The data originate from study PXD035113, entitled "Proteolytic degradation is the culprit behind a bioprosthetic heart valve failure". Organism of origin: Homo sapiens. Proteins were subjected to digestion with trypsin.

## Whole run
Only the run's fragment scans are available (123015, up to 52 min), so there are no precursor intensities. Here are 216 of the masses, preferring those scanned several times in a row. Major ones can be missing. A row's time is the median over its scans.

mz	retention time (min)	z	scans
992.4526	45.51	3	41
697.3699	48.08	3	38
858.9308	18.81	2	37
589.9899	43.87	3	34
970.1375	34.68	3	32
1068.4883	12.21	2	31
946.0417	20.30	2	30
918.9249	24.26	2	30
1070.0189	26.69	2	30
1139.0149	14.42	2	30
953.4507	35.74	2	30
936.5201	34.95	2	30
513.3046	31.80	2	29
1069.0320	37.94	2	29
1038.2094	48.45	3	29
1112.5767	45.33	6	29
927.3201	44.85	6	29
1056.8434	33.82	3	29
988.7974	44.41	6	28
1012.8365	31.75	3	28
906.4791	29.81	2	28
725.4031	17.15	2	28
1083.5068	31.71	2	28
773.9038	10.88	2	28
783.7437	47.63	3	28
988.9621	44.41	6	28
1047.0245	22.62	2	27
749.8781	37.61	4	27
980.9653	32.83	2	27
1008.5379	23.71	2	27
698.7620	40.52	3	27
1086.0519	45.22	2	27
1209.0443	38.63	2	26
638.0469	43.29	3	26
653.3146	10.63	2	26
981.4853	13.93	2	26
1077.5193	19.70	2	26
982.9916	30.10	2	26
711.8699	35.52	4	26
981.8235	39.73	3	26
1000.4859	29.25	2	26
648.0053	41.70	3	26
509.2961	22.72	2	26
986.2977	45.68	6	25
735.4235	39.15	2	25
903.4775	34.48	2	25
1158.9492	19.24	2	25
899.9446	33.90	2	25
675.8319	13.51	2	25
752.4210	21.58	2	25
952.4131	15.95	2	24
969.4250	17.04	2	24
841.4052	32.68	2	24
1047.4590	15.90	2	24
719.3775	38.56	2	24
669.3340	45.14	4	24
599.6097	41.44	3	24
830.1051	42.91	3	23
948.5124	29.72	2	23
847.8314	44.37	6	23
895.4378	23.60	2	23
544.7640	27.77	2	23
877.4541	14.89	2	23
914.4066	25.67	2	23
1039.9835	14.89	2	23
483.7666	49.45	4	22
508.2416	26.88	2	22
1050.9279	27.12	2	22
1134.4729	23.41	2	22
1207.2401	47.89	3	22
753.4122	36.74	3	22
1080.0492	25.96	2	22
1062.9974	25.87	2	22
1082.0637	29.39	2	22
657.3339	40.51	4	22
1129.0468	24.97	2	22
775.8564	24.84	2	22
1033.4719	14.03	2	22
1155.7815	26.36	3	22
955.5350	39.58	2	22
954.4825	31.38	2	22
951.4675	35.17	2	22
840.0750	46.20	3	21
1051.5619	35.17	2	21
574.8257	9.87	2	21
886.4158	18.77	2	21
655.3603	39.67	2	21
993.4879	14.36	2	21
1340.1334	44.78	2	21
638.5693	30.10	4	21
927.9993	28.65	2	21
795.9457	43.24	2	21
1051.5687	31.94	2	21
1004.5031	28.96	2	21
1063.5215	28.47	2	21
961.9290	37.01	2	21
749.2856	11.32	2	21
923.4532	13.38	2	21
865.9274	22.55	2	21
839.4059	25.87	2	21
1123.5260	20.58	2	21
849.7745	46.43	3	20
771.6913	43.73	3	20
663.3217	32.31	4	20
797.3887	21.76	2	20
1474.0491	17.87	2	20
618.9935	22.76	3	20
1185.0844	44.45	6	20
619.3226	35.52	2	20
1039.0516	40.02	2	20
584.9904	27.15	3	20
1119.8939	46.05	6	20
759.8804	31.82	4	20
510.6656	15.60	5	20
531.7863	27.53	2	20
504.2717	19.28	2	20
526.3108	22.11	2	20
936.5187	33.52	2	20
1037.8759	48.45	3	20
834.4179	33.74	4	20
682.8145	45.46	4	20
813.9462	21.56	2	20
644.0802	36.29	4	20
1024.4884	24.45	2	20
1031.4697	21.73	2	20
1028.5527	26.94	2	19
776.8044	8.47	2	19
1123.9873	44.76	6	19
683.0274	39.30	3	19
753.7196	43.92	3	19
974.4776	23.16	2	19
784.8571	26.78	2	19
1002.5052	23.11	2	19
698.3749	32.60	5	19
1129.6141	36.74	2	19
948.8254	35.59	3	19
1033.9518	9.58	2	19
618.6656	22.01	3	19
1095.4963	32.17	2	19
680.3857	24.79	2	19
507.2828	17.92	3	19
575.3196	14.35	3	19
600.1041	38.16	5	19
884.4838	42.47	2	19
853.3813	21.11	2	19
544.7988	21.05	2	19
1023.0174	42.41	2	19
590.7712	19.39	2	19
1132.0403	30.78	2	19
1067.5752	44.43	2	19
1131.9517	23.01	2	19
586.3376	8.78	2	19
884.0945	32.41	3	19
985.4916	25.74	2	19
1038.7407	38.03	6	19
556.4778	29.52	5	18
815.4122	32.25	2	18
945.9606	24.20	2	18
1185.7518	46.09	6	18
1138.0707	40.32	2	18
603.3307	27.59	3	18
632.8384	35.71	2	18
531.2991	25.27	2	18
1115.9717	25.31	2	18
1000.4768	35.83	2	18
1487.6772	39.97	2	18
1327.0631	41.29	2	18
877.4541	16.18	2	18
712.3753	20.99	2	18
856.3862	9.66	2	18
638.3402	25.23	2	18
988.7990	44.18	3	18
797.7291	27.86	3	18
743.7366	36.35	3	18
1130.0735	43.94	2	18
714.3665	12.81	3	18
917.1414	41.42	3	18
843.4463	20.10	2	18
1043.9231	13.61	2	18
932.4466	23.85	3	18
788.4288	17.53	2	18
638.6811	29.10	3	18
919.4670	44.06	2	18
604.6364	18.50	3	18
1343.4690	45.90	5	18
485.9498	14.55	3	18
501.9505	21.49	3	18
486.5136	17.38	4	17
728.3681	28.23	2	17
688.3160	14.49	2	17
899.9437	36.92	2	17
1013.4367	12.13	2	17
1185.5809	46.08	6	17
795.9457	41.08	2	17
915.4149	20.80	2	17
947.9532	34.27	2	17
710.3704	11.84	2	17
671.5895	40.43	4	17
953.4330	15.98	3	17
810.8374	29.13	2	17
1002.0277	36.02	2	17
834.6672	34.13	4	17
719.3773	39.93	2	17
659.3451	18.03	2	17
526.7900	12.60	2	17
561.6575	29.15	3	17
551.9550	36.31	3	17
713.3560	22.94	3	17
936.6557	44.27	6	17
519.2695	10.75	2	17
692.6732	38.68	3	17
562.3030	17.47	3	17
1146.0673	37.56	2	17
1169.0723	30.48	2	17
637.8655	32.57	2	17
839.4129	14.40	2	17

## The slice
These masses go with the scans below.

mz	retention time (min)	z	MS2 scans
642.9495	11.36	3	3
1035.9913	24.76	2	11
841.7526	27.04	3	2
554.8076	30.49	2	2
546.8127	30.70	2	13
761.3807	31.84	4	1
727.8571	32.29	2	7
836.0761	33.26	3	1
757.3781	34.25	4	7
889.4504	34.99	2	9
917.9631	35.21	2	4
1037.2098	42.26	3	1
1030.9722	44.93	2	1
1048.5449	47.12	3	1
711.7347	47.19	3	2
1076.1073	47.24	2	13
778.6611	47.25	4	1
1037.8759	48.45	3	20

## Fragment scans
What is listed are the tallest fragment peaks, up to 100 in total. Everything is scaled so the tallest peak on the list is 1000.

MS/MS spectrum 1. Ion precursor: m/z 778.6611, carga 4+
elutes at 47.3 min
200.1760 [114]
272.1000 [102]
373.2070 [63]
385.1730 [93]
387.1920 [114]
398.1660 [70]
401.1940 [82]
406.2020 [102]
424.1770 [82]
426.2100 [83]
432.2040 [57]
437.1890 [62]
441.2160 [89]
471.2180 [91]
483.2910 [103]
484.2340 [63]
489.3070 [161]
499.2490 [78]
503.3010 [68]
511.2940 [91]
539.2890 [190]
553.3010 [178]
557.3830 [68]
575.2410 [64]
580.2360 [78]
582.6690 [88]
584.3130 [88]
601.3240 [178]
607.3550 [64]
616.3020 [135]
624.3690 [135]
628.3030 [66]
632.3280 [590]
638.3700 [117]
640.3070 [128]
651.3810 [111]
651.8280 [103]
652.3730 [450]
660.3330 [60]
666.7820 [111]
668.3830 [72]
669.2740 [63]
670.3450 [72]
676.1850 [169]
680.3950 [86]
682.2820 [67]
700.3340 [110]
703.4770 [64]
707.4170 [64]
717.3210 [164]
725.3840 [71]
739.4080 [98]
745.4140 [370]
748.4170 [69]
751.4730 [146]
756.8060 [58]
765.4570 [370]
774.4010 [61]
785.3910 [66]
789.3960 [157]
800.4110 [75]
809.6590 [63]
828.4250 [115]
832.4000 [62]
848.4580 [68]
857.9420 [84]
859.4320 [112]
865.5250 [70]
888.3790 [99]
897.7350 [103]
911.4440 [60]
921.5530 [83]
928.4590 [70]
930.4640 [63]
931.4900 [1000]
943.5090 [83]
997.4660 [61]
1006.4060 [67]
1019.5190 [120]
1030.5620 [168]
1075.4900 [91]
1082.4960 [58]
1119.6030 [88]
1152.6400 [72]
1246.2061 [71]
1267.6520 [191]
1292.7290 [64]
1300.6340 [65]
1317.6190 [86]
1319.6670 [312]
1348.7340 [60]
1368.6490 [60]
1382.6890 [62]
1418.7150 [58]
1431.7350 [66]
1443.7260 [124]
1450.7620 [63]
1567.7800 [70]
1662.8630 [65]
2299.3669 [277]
Leading candidate: LLVYYIVTGEQTAELVSDSVWLNIEEK
ID confidence: 0.90
Runners-up: none close
Fragment annotation:
373.2070	y6++
387.1920	y3-H2O
489.3070	b4
539.2890	LVYY internal
632.3280	y5
652.3730	b5
660.3330	y11++
745.4140	y6
765.4570	b6
774.4010	parent-NH3++++
857.9420	y15-NH3++
931.4900	y7
1030.5620	y8
1319.6670	y11
1418.7150	y12

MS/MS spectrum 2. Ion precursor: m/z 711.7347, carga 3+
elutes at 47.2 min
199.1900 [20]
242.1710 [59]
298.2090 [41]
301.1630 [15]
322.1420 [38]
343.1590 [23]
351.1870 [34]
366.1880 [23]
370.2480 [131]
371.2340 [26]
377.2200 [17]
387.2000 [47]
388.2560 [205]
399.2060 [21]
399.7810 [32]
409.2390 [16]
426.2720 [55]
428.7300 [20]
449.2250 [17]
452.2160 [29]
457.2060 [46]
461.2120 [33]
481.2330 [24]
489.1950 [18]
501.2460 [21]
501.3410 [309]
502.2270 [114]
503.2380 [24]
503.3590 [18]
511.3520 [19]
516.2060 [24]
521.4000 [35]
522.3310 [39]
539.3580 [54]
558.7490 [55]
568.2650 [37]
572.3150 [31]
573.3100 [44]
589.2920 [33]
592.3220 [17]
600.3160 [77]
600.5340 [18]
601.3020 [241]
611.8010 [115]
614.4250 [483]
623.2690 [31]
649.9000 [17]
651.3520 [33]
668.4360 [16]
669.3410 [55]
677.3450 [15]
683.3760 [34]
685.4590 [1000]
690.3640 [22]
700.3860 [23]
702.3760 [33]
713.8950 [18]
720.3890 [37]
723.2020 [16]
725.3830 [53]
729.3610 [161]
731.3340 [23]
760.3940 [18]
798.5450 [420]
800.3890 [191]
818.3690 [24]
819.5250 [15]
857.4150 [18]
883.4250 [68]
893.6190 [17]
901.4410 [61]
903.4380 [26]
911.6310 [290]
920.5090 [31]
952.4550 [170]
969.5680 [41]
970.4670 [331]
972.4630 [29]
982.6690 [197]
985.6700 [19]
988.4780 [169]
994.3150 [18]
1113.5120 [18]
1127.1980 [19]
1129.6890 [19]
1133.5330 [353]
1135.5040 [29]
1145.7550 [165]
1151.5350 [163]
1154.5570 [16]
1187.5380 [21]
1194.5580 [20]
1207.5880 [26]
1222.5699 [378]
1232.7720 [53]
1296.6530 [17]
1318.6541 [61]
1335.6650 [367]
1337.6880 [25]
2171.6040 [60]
Leading candidate: QLYNVE(-h2o)ATSYALLALLQLK
ID confidence: 0.50
Runners-up: QLYNVEAT(-h2o)SYALLALLQLK 0.40
Fragment annotation under the best match:
322.1420	SYA internal
370.2480	y3-H2O
371.2340	y3-NH3
377.2200	a3
387.2000	b3-H2O
388.2560	y3
399.7810	y7++
426.2720	ALLQ internal
501.2460	b4-H2O
501.3410	y4
502.2270	b4-NH3
600.3160	b5-H2O
601.3020	b5-NH3
614.4250	y5
668.4360	y6-NH3
685.4590	y6
729.3610	b6
798.5450	y7
800.3890	b7
883.4250	b8-H2O
901.4410	b8
911.6310	y8
970.4670	b9-H2O
982.6690	y9
988.4780	b9
1133.5330	b10-H2O
1151.5350	b10
1222.5699	b11
1232.7720	y11
1318.6541	b12-NH3
1335.6650	b12

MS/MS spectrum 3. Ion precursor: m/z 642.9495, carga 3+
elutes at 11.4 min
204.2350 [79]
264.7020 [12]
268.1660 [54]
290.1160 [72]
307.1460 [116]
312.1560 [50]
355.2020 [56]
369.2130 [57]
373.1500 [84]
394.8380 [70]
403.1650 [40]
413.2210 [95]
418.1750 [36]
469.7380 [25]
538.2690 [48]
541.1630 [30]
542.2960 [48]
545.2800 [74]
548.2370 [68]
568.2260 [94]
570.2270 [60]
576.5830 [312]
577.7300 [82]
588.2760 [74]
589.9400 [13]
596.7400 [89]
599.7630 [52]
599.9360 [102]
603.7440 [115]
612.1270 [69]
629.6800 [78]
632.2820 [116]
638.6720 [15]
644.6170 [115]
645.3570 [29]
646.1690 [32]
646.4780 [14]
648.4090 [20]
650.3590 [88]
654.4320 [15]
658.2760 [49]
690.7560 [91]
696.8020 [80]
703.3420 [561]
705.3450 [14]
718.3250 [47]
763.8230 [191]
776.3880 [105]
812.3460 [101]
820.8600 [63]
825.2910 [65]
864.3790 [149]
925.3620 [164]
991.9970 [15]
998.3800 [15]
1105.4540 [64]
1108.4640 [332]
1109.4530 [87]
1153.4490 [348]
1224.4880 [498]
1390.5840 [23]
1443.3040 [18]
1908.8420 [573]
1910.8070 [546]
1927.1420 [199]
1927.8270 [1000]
Leading candidate: EASIHASC(cam)C(cam)HAPGLEC(cam)K
ID confidence: 0.90
Runners-up: none close
Fragment annotation:
268.1660	PGL internal
290.1160	y2-NH3
307.1460	y2
403.1650	LEC(cam) internal
418.1750	y3-H2O
538.2690	b5
568.2260	b10-H2O++
588.2760	y5-H2O
599.9360	y16+++
603.7440	b11-H2O++
703.3420	y6
763.8230	y13++
998.3800	b9-H2O
1153.4490	b10
1224.4880	b11

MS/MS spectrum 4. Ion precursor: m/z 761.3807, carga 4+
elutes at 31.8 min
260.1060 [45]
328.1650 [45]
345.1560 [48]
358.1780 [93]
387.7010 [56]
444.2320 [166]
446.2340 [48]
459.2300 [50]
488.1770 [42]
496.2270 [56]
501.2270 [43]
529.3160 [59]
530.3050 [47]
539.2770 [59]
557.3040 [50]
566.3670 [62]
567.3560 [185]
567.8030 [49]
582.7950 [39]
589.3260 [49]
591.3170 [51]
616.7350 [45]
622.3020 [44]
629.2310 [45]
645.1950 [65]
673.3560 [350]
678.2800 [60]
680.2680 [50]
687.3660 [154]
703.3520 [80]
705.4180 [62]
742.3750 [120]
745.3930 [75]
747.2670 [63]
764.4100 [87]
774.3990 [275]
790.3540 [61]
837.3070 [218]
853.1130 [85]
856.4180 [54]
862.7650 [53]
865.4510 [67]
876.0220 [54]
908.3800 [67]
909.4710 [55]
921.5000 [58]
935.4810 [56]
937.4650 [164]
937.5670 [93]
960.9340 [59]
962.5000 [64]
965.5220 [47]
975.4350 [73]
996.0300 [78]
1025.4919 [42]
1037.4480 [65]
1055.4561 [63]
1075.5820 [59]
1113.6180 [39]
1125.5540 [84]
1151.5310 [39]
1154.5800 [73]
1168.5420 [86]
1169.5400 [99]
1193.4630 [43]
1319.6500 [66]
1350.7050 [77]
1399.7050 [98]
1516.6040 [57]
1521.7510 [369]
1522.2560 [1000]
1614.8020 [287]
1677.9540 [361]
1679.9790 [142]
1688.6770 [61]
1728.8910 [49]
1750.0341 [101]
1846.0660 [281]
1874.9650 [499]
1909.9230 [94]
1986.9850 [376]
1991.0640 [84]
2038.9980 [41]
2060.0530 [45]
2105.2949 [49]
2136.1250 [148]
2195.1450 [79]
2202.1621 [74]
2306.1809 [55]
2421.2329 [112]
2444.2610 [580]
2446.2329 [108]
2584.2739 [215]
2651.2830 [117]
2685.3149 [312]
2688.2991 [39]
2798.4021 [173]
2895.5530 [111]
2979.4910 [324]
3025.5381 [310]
Leading candidate: M(ox)PITYDNGFLFIHTDKPVYTPDQSVK
ID confidence: 0.99
Runners-up: none close
Fragment annotation:
358.1780	b3
387.7010	y7++
459.2300	b4
622.3020	b5
673.3560	y6
774.3990	y7
908.3800	b8
937.4650	y8
1037.4480	b9-H2O
1055.4561	b9
1168.5420	b10
1169.5400	b10 13C
1399.7050	y24++
1521.7510	parent++
1522.2560	parent++ 13C
1614.8020	y14
1874.9650	y16
1909.9230	b16
2306.1809	y20
2421.2329	y21
2584.2739	y22
2685.3149	y23
2798.4021	y24

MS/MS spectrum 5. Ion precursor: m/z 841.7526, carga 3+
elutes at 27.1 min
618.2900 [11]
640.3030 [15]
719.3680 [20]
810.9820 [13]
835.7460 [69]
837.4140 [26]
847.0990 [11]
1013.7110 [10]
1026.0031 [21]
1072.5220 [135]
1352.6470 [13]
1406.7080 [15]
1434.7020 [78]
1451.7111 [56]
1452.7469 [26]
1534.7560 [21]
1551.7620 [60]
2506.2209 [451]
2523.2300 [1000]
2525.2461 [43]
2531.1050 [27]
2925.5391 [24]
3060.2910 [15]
Leading candidate: QPQFISRDWHGVPGQVDAAMAGR
ID confidence: 0.60
Runners-up: none close
Fragment annotation:
835.7460	parent-H2O+++
1072.5220	y11
1352.6470	b11
1434.7020	b12-NH3
1451.7111	b12
1551.7620	y15
2523.2300	parent

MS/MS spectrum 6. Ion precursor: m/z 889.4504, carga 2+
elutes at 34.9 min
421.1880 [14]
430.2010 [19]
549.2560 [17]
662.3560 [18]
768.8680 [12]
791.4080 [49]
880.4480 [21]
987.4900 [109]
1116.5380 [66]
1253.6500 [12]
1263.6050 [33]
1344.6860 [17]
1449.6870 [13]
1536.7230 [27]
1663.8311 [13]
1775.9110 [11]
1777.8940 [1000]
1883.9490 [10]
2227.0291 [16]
Leading candidate: LKSWFEPLVEDMQR
ID confidence: 0.90
Runners-up: none close
Fragment annotation:
421.1880	SWF internal
662.3560	b5
768.8680	y12++
791.4080	b6
880.4480	parent-H2O++
987.4900	y8
1116.5380	y9
1263.6050	y10
1344.6860	b11
1449.6870	y11
1536.7230	y12
1777.8940	parent

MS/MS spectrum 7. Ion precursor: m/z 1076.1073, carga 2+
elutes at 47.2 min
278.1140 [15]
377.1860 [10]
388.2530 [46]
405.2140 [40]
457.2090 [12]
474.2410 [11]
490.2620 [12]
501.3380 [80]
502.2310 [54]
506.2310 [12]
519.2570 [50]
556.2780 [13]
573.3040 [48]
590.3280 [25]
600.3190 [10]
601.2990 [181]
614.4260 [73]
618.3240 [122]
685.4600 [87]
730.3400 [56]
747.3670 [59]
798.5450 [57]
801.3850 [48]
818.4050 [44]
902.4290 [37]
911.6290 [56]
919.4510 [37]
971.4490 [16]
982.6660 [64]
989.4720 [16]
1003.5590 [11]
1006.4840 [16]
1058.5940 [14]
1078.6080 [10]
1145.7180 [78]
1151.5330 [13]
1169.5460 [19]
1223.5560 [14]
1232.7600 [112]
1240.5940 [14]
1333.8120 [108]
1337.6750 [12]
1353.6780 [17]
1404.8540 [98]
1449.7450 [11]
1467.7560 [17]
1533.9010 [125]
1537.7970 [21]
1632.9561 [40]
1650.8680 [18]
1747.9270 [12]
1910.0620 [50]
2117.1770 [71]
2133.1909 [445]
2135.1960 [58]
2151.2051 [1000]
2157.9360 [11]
Leading candidate: QLYNVEATSYALLALLQLK
ID confidence: 0.99
Runners-up: none close
Fragment annotation:
278.1140	YN internal
388.2530	y3
405.2140	b3
501.3380	y4
502.2310	b4-NH3
519.2570	b4
590.3280	a5
600.3190	b5-H2O
601.2990	b5-NH3
614.4260	y5
618.3240	b5
685.4600	y6
730.3400	b6-NH3
747.3670	b6
798.5450	y7
801.3850	b7-NH3
818.4050	b7
902.4290	b8-NH3
911.6290	y8
919.4510	b8
982.6660	y9
1003.5590	y18-NH3++
1006.4840	b9
1151.5330	b10-H2O
1169.5460	b10
1223.5560	b11-NH3
1232.7600	y11
1240.5940	b11
1333.8120	y12
1353.6780	b12
1404.8540	y13
1533.9010	y14
1537.7970	b14
1632.9561	y15
1650.8680	b15
1910.0620	y17
2151.2051	parent

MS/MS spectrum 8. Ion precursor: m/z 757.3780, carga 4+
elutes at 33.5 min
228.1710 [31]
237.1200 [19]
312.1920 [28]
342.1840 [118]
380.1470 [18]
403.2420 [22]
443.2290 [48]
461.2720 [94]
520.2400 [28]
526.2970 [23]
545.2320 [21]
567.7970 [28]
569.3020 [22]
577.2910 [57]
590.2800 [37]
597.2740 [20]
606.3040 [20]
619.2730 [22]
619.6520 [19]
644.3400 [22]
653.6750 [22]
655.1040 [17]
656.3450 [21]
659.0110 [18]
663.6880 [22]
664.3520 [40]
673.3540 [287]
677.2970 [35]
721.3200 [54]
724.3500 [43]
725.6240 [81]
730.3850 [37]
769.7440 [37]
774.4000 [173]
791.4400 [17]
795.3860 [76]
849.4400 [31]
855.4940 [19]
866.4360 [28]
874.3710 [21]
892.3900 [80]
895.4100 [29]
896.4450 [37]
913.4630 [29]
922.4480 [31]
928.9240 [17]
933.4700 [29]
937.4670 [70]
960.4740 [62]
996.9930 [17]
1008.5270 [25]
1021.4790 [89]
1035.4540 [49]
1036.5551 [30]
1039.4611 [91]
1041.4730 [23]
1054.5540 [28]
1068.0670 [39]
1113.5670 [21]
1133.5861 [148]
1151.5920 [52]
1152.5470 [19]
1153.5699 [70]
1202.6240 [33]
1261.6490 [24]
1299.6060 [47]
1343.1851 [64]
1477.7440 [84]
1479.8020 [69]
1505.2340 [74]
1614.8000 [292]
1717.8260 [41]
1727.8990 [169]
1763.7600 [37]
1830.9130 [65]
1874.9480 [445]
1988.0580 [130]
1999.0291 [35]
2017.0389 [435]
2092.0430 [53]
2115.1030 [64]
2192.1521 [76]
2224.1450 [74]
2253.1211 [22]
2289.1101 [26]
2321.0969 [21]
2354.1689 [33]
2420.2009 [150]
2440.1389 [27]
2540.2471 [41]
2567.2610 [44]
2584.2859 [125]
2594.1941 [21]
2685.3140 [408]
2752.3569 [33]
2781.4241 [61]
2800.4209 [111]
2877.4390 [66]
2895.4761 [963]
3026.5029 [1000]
Against scan 4, the neutral mass is about 16.01 Da lighter. The peaks in common include scan 4's y6, y7, y8, y14, y16, y22 and y23. Moved by the same mass: scan 4's b4 to 443.2290, b5 to 606.3040, b8 to 892.3900, b9 to 1039.4611, b10 to 1152.5470.
Leading candidate: MPITYDNGFLFIHTDKPVYTPDQSVK
ID confidence: 0.99
Runners-up: none close
Fragment annotation:
228.1710	y2-H2O
312.1920	PIT internal
342.1840	b3
380.1470	TYD internal
443.2290	b4
461.2720	y4
590.2800	PITYD internal
606.3040	b5
673.3540	y6
721.3200	b6
730.3850	y13-H2O++
774.4000	y7
874.3710	b8-H2O
892.3900	b8
933.4700	y24+++
937.4670	y8
1039.4611	b9
1068.0670	y18++
1133.5861	y10
1152.5470	b10
1299.6060	b11
1343.1851	y23++
1477.7440	y13
1614.8000	y14
1727.8990	y15
1874.9480	y16
1988.0580	y17
2192.1521	y19
2253.1211	b19
2354.1689	b20
2567.2610	y22-NH3
2584.2859	y22
2685.3140	y23
2781.4241	y24-NH3
2877.4390	y25-H2O
2895.4761	y25
3026.5029	parent

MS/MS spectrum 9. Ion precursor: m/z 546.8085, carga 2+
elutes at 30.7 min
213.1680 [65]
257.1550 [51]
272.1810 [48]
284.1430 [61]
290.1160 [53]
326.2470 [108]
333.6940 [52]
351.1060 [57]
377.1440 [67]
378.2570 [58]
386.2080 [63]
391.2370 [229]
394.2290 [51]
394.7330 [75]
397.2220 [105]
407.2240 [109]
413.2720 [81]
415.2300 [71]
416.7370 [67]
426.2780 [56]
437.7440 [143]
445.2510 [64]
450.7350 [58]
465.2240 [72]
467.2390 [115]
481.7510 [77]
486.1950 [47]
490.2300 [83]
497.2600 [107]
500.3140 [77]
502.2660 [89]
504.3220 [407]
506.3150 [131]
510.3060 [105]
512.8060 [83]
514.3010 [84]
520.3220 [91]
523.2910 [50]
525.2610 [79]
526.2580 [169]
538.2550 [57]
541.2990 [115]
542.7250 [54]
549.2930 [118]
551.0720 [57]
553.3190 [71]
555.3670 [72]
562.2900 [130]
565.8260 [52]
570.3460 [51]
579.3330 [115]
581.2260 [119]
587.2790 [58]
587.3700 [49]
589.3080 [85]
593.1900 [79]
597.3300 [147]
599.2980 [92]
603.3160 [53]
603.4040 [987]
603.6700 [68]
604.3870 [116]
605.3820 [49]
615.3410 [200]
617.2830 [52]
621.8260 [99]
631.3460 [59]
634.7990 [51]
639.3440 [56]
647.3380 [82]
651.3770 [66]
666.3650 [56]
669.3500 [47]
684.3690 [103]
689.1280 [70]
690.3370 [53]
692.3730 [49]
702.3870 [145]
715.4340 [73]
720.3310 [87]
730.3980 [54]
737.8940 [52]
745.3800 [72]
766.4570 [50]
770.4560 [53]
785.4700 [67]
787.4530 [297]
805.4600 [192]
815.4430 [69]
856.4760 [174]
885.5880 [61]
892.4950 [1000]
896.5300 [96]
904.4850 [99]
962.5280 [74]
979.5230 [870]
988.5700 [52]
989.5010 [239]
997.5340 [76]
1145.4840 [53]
Leading candidate: LSSW(ox)VLLMK
ID confidence: 0.90
Runners-up: none close
Fragment annotation:
377.1440	SSW(ox) internal
391.2370	y3
437.7440	y7-H2O++
481.7510	y8-NH3++
490.2300	b4
502.2660	SW(ox)VL internal
504.3220	y4
589.3080	b5
684.3690	b6-H2O
702.3870	b6
805.4600	y6
892.4950	y7
979.5230	y8

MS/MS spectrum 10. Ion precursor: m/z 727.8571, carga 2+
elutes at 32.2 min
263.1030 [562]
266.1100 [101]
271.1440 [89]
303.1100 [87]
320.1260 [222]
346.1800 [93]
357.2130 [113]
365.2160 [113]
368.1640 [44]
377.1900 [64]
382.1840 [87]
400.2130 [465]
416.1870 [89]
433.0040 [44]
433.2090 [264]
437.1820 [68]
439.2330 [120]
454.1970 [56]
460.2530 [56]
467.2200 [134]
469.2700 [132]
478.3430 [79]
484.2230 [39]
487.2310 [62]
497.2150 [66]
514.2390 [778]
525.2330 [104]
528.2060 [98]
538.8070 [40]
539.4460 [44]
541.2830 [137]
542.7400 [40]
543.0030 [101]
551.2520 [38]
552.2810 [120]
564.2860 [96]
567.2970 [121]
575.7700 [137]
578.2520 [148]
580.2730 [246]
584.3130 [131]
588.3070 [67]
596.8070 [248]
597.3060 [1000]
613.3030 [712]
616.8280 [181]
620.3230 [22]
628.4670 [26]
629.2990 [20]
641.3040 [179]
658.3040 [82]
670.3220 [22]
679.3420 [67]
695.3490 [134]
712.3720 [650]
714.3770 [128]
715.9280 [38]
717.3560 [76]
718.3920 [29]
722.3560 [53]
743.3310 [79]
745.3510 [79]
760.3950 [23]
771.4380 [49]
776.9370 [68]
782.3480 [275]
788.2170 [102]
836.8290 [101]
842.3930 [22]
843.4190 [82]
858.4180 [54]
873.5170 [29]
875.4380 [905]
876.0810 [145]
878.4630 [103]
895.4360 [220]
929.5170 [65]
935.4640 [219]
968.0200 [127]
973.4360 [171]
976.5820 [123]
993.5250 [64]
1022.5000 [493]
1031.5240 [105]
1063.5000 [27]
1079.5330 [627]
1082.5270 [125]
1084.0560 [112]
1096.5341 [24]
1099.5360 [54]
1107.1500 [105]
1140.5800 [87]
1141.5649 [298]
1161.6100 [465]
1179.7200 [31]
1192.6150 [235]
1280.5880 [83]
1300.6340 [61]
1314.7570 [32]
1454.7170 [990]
Leading candidate: DFLGFYVVDSHR
ID confidence: 0.99
Runners-up: none close
Fragment annotation:
263.1030	b2
382.1840	y3-NH3
433.2090	b4
497.2150	y4-NH3
514.2390	y4
552.2810	a5
580.2730	b5
588.3070	y10-NH3++
596.8070	y10++
613.3030	y5
695.3490	y6-NH3
712.3720	y6
743.3310	b6
842.3930	b7
858.4180	y7-NH3
875.4380	y7
1022.5000	y8
1079.5330	y9
1192.6150	y10
1280.5880	b11

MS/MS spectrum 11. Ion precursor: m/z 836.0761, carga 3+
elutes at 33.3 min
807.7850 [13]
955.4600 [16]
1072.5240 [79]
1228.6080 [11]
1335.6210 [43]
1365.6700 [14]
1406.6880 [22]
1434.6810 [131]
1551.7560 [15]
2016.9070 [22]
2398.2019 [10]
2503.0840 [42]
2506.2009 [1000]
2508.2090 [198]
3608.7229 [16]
Leading candidate: (pyro)-QPQFISRDWHGVPGQVDAAMAGR
ID confidence: 0.60
Runners-up: none close
Fragment annotation:
955.4600	b8
1072.5240	y11
1228.6080	y13
1335.6210	b11
1365.6700	y14
1406.6880	a12
1434.6810	b12
1551.7560	y15
2506.2009	parent

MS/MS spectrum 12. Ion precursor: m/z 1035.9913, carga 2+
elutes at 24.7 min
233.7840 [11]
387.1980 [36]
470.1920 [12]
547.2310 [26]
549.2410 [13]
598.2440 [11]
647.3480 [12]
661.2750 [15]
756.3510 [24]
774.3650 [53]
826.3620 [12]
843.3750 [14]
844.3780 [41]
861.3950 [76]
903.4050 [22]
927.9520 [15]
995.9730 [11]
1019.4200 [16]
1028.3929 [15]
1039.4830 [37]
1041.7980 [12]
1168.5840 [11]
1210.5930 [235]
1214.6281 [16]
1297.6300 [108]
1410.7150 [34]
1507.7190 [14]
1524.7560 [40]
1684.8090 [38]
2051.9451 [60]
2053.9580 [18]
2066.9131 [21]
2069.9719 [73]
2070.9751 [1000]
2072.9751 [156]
Leading candidate: SEGSSVNLSPPLEQC(cam)VPDR
ID confidence: 0.90
Runners-up: none close
Fragment annotation:
387.1980	y3
547.2310	b6
661.2750	b7
756.3510	b8-H2O
774.3650	b8
843.3750	b9-H2O
844.3780	b9-NH3
861.3950	b9
903.4050	y7
927.9520	y17++
1168.5840	b12
1210.5930	y10
1297.6300	b13
1410.7150	y12
1507.7190	y13-NH3
1524.7560	y13
1684.8090	b16
2070.9751	parent

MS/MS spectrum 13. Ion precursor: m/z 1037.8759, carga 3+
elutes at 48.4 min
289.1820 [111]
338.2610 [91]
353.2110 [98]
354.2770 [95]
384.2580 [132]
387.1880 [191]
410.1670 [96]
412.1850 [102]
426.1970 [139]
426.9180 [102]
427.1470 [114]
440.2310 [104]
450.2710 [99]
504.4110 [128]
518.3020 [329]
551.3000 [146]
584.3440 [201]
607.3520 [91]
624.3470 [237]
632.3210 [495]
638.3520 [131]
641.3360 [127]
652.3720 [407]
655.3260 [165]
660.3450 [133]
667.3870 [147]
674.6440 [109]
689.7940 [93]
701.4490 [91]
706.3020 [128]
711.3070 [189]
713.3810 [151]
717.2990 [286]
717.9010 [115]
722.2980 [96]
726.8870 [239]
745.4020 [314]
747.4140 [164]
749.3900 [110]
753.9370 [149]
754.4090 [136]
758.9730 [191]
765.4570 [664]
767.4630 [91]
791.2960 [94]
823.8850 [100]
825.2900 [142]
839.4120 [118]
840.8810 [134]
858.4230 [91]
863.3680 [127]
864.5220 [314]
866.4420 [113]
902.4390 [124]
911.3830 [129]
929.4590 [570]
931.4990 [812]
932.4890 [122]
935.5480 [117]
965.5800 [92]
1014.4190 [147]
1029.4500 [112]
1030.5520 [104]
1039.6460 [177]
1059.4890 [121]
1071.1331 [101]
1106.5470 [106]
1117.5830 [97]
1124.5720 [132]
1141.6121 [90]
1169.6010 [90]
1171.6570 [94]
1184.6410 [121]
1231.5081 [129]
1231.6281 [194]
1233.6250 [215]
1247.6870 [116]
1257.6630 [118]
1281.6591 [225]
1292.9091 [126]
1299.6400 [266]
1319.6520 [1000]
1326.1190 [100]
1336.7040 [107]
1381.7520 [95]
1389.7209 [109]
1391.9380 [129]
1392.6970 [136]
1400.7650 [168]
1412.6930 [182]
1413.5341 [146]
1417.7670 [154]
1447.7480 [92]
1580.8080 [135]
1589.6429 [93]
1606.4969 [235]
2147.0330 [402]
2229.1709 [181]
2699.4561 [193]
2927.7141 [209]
The same neutral mass as scan 1, at another charge. The peaks in common include that scan's b5, b6, y5, y6, y7, y8 and y11.
Leading candidate: LLVYYIVTGEQTAELVSDSVWLNIEEK
ID confidence: 0.90
Runners-up: none close
Fragment annotation:
387.1880	y3-H2O
632.3210	y5
652.3720	b5
745.4020	y6
765.4570	b6
864.5220	b7
866.4420	y15++
929.4590	y24+++
931.4990	y7
965.5800	b8
1030.5520	y8
1117.5830	y9
1124.5720	y20++
1319.6520	y11
1580.8080	b14
2147.0330	y19

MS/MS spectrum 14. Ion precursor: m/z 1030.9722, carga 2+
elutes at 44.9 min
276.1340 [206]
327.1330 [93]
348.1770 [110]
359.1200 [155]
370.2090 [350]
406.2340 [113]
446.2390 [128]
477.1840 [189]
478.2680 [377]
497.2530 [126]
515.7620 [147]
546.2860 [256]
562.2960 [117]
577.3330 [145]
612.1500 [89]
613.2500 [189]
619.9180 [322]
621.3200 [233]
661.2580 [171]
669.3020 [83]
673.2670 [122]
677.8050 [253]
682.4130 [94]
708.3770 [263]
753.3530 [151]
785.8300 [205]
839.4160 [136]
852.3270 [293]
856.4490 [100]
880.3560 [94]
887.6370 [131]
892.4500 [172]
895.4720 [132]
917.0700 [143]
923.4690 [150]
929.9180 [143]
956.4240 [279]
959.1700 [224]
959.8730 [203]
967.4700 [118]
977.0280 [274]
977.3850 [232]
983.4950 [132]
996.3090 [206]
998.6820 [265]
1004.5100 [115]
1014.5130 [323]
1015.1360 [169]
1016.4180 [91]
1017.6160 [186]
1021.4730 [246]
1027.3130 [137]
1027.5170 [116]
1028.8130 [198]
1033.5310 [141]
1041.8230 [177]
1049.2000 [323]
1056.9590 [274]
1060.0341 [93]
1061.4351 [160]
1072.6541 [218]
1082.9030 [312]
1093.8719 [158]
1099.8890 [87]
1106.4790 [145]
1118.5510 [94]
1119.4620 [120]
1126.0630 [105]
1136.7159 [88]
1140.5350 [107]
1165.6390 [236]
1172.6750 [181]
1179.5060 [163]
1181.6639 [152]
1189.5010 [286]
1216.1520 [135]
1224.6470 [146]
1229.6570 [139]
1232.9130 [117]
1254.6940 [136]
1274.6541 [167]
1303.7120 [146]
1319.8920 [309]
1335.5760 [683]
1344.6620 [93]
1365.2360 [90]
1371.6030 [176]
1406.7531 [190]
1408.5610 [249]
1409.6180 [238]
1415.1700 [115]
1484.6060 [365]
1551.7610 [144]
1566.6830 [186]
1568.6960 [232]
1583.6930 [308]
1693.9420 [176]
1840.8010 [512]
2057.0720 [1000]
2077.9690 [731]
Leading candidate: YYGGGYGSTQATFMVFQAL
ID confidence: 0.80
Runners-up: none close
Fragment annotation:
327.1330	b2
478.2680	y4
577.3330	y5
661.2580	b6
708.3770	y6
1016.4180	b10-H2O
1027.5170	y9
1189.5010	b12-NH3
1335.5760	b13-H2O
1484.6060	b14
1566.6830	b15-NH3
1583.6930	b15
1840.8010	b17-H2O

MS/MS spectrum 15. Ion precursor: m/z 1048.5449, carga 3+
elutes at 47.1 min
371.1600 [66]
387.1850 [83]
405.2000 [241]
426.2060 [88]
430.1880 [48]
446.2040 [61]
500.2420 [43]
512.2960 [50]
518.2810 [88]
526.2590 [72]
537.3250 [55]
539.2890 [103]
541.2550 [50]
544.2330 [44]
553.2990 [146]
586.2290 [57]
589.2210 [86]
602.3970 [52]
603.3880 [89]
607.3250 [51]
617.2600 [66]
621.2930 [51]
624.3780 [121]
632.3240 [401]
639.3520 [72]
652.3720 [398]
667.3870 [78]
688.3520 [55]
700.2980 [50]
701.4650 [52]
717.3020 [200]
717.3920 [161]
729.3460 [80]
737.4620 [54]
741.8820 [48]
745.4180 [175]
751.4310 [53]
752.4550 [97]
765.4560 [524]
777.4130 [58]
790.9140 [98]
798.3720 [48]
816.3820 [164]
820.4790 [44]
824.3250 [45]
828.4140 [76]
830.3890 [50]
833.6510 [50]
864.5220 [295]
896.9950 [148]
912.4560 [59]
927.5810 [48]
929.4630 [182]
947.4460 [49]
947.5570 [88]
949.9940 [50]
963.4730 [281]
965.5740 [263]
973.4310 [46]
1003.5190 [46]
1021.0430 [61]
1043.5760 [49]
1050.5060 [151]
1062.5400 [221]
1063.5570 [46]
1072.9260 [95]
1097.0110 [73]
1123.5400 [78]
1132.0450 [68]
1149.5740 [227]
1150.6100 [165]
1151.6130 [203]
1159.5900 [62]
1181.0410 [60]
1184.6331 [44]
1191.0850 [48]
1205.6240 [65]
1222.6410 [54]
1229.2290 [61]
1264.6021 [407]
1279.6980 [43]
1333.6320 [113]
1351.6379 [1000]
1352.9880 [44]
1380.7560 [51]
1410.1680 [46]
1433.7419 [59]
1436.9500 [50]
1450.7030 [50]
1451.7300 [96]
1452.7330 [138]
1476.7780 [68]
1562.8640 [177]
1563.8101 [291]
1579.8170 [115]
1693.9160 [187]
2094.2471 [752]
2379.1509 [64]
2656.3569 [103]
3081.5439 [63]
Relative to scan 1, this peptide measures about 32.00 Da heavier. Shared peaks include scan 1's b5, b6, y5 and y6. Moved by the same mass: that scan's y7 to 963.4730, y8 to 1062.5400, y11 to 1351.6379, y12 to 1450.7030.
Leading candidate: LLVYYIVTGEQTAELVSDSVW(diox)LNIEEK
ID confidence: 0.90
Runners-up: none close
Fragment annotation:
387.1850	y3-H2O
405.2000	y3
446.2040	W(diox)LN internal
518.2810	y4
539.2890	LVYY internal
624.3780	a5
632.3240	y5
652.3720	b5
737.4620	a6
745.4180	y6
765.4560	b6
864.5220	b7
947.5570	b8-H2O
963.4730	y7
965.5740	b8
1062.5400	y8
1132.0450	y20-NH3++
1149.5740	y9
1151.6130	b10
1264.6021	y10
1279.6980	b11
1333.6320	y11-H2O
1351.6379	y11
1380.7560	b12
1433.7419	b13-H2O
1450.7030	y12
1563.8101	y13
1693.9160	b15
2379.1509	y21

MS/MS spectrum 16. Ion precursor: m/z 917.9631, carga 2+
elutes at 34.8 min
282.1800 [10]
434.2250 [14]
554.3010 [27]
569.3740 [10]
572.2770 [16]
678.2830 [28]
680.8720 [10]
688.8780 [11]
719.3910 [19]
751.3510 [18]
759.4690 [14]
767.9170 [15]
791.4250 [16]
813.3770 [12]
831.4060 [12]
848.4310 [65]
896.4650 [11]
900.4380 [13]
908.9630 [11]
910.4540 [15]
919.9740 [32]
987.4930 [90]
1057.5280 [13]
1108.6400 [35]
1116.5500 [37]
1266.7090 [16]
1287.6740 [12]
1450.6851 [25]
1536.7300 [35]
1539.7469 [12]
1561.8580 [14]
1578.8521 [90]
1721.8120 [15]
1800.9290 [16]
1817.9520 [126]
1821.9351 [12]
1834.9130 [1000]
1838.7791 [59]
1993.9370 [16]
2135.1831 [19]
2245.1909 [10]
Leading candidate: LK(cam)SWFEPLVEDMQR
ID confidence: 0.25
Runners-up: (cam)-LKSWFEPLVEDMQR 0.15
Fragment annotation under the best match:
282.1800	b2-NH3
434.2250	y3
554.3010	b4-H2O
678.2830	y5
719.3910	b5
831.4060	b6-NH3
848.4310	b6
908.9630	parent-H2O++
987.4930	y8
1116.5500	y9
1536.7300	y12
1721.8120	y13
1834.9130	parent

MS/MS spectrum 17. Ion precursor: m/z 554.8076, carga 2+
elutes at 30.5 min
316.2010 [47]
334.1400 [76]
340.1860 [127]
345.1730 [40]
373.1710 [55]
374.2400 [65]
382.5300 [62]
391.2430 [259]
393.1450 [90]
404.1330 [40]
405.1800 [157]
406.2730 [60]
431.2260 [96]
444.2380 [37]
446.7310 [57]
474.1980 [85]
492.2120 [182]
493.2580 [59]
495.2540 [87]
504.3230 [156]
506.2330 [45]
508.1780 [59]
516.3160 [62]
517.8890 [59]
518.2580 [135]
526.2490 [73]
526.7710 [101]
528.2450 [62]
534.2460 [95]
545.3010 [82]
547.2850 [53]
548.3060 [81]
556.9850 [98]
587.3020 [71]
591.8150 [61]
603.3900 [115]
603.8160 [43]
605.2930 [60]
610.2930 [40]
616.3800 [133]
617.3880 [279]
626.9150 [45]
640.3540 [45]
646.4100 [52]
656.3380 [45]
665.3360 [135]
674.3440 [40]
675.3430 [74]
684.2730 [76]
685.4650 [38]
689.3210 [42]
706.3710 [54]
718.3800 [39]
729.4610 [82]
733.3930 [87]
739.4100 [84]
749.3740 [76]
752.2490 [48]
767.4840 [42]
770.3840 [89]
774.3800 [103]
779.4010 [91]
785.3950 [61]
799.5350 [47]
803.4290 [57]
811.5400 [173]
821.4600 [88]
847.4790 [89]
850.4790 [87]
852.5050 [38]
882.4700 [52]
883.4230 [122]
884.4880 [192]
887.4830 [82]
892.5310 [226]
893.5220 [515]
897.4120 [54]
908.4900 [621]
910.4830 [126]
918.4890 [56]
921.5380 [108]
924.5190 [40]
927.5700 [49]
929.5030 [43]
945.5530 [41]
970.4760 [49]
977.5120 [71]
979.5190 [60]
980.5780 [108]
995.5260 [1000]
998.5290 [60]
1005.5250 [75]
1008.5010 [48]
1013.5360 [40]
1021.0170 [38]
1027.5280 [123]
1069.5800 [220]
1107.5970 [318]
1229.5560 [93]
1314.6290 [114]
Relative to scan 9, the neutral mass is about 16.00 Da heavier. Recurring here: scan 9's y3 and y4. Moved by the same mass: scan 9's b4 to 506.2330, b5 to 605.2930, b6 to 718.3800, y6 to 821.4600, y7 to 908.4900.
Leading candidate: LSSW(diox)VLLMK
ID confidence: 0.90
Runners-up: none close
Fragment annotation:
391.2430	y3
393.1450	SSW(diox) internal
405.1800	SW(diox)V internal
492.2120	SSW(diox)V internal
504.3230	y4
506.2330	b4
603.3900	y5
605.2930	b5
718.3800	b6
821.4600	y6
908.4900	y7
977.5120	y8-H2O
995.5260	y8

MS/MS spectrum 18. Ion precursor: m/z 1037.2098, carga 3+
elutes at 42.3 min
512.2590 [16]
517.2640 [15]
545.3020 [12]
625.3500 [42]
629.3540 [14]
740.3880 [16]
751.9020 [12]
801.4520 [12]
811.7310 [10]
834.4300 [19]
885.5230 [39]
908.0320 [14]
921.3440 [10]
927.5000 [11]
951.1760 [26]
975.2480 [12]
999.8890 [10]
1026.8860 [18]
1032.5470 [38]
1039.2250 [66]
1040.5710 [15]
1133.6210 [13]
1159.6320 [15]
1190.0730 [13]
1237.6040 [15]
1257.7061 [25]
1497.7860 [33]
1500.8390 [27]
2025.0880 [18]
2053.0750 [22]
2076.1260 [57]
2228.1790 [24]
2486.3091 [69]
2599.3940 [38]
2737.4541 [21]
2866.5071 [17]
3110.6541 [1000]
Leading candidate: no reliable match

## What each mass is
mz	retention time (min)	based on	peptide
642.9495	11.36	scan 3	EASIHASC(cam)C(cam)HAPGLEC(cam)K
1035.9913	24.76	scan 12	SEGSSVNLSPPLEQC(cam)VPDR
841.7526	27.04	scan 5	QPQFISRDWHGVPGQVDAAMAGR (uncertain)
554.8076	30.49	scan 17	LSSW(diox)VLLMK
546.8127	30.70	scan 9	LSSW(ox)VLLMK
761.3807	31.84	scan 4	M(ox)PITYDNGFLFIHTDKPVYTPDQSVK
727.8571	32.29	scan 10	DFLGFYVVDSHR
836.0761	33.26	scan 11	(pyro)-QPQFISRDWHGVPGQVDAAMAGR (uncertain)
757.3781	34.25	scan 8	MPITYDNGFLFIHTDKPVYTPDQSVK
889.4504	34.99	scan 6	LKSWFEPLVEDMQR
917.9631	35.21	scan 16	LK(cam)SWFEPLVEDMQR (only a guess)
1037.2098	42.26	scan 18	unlabelled
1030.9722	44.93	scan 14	YYGGGYGSTQATFMVFQAL (uncertain)
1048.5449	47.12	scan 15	LLVYYIVTGEQTAELVSDSVW(diox)LNIEEK
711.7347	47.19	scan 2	QLYNVE(-h2o)ATSYALLALLQLK (site uncertain)
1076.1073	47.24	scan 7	QLYNVEATSYALLALLQLK
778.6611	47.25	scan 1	LLVYYIVTGEQTAELVSDSVWLNIEEK
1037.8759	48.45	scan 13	LLVYYIVTGEQTAELVSDSVWLNIEEK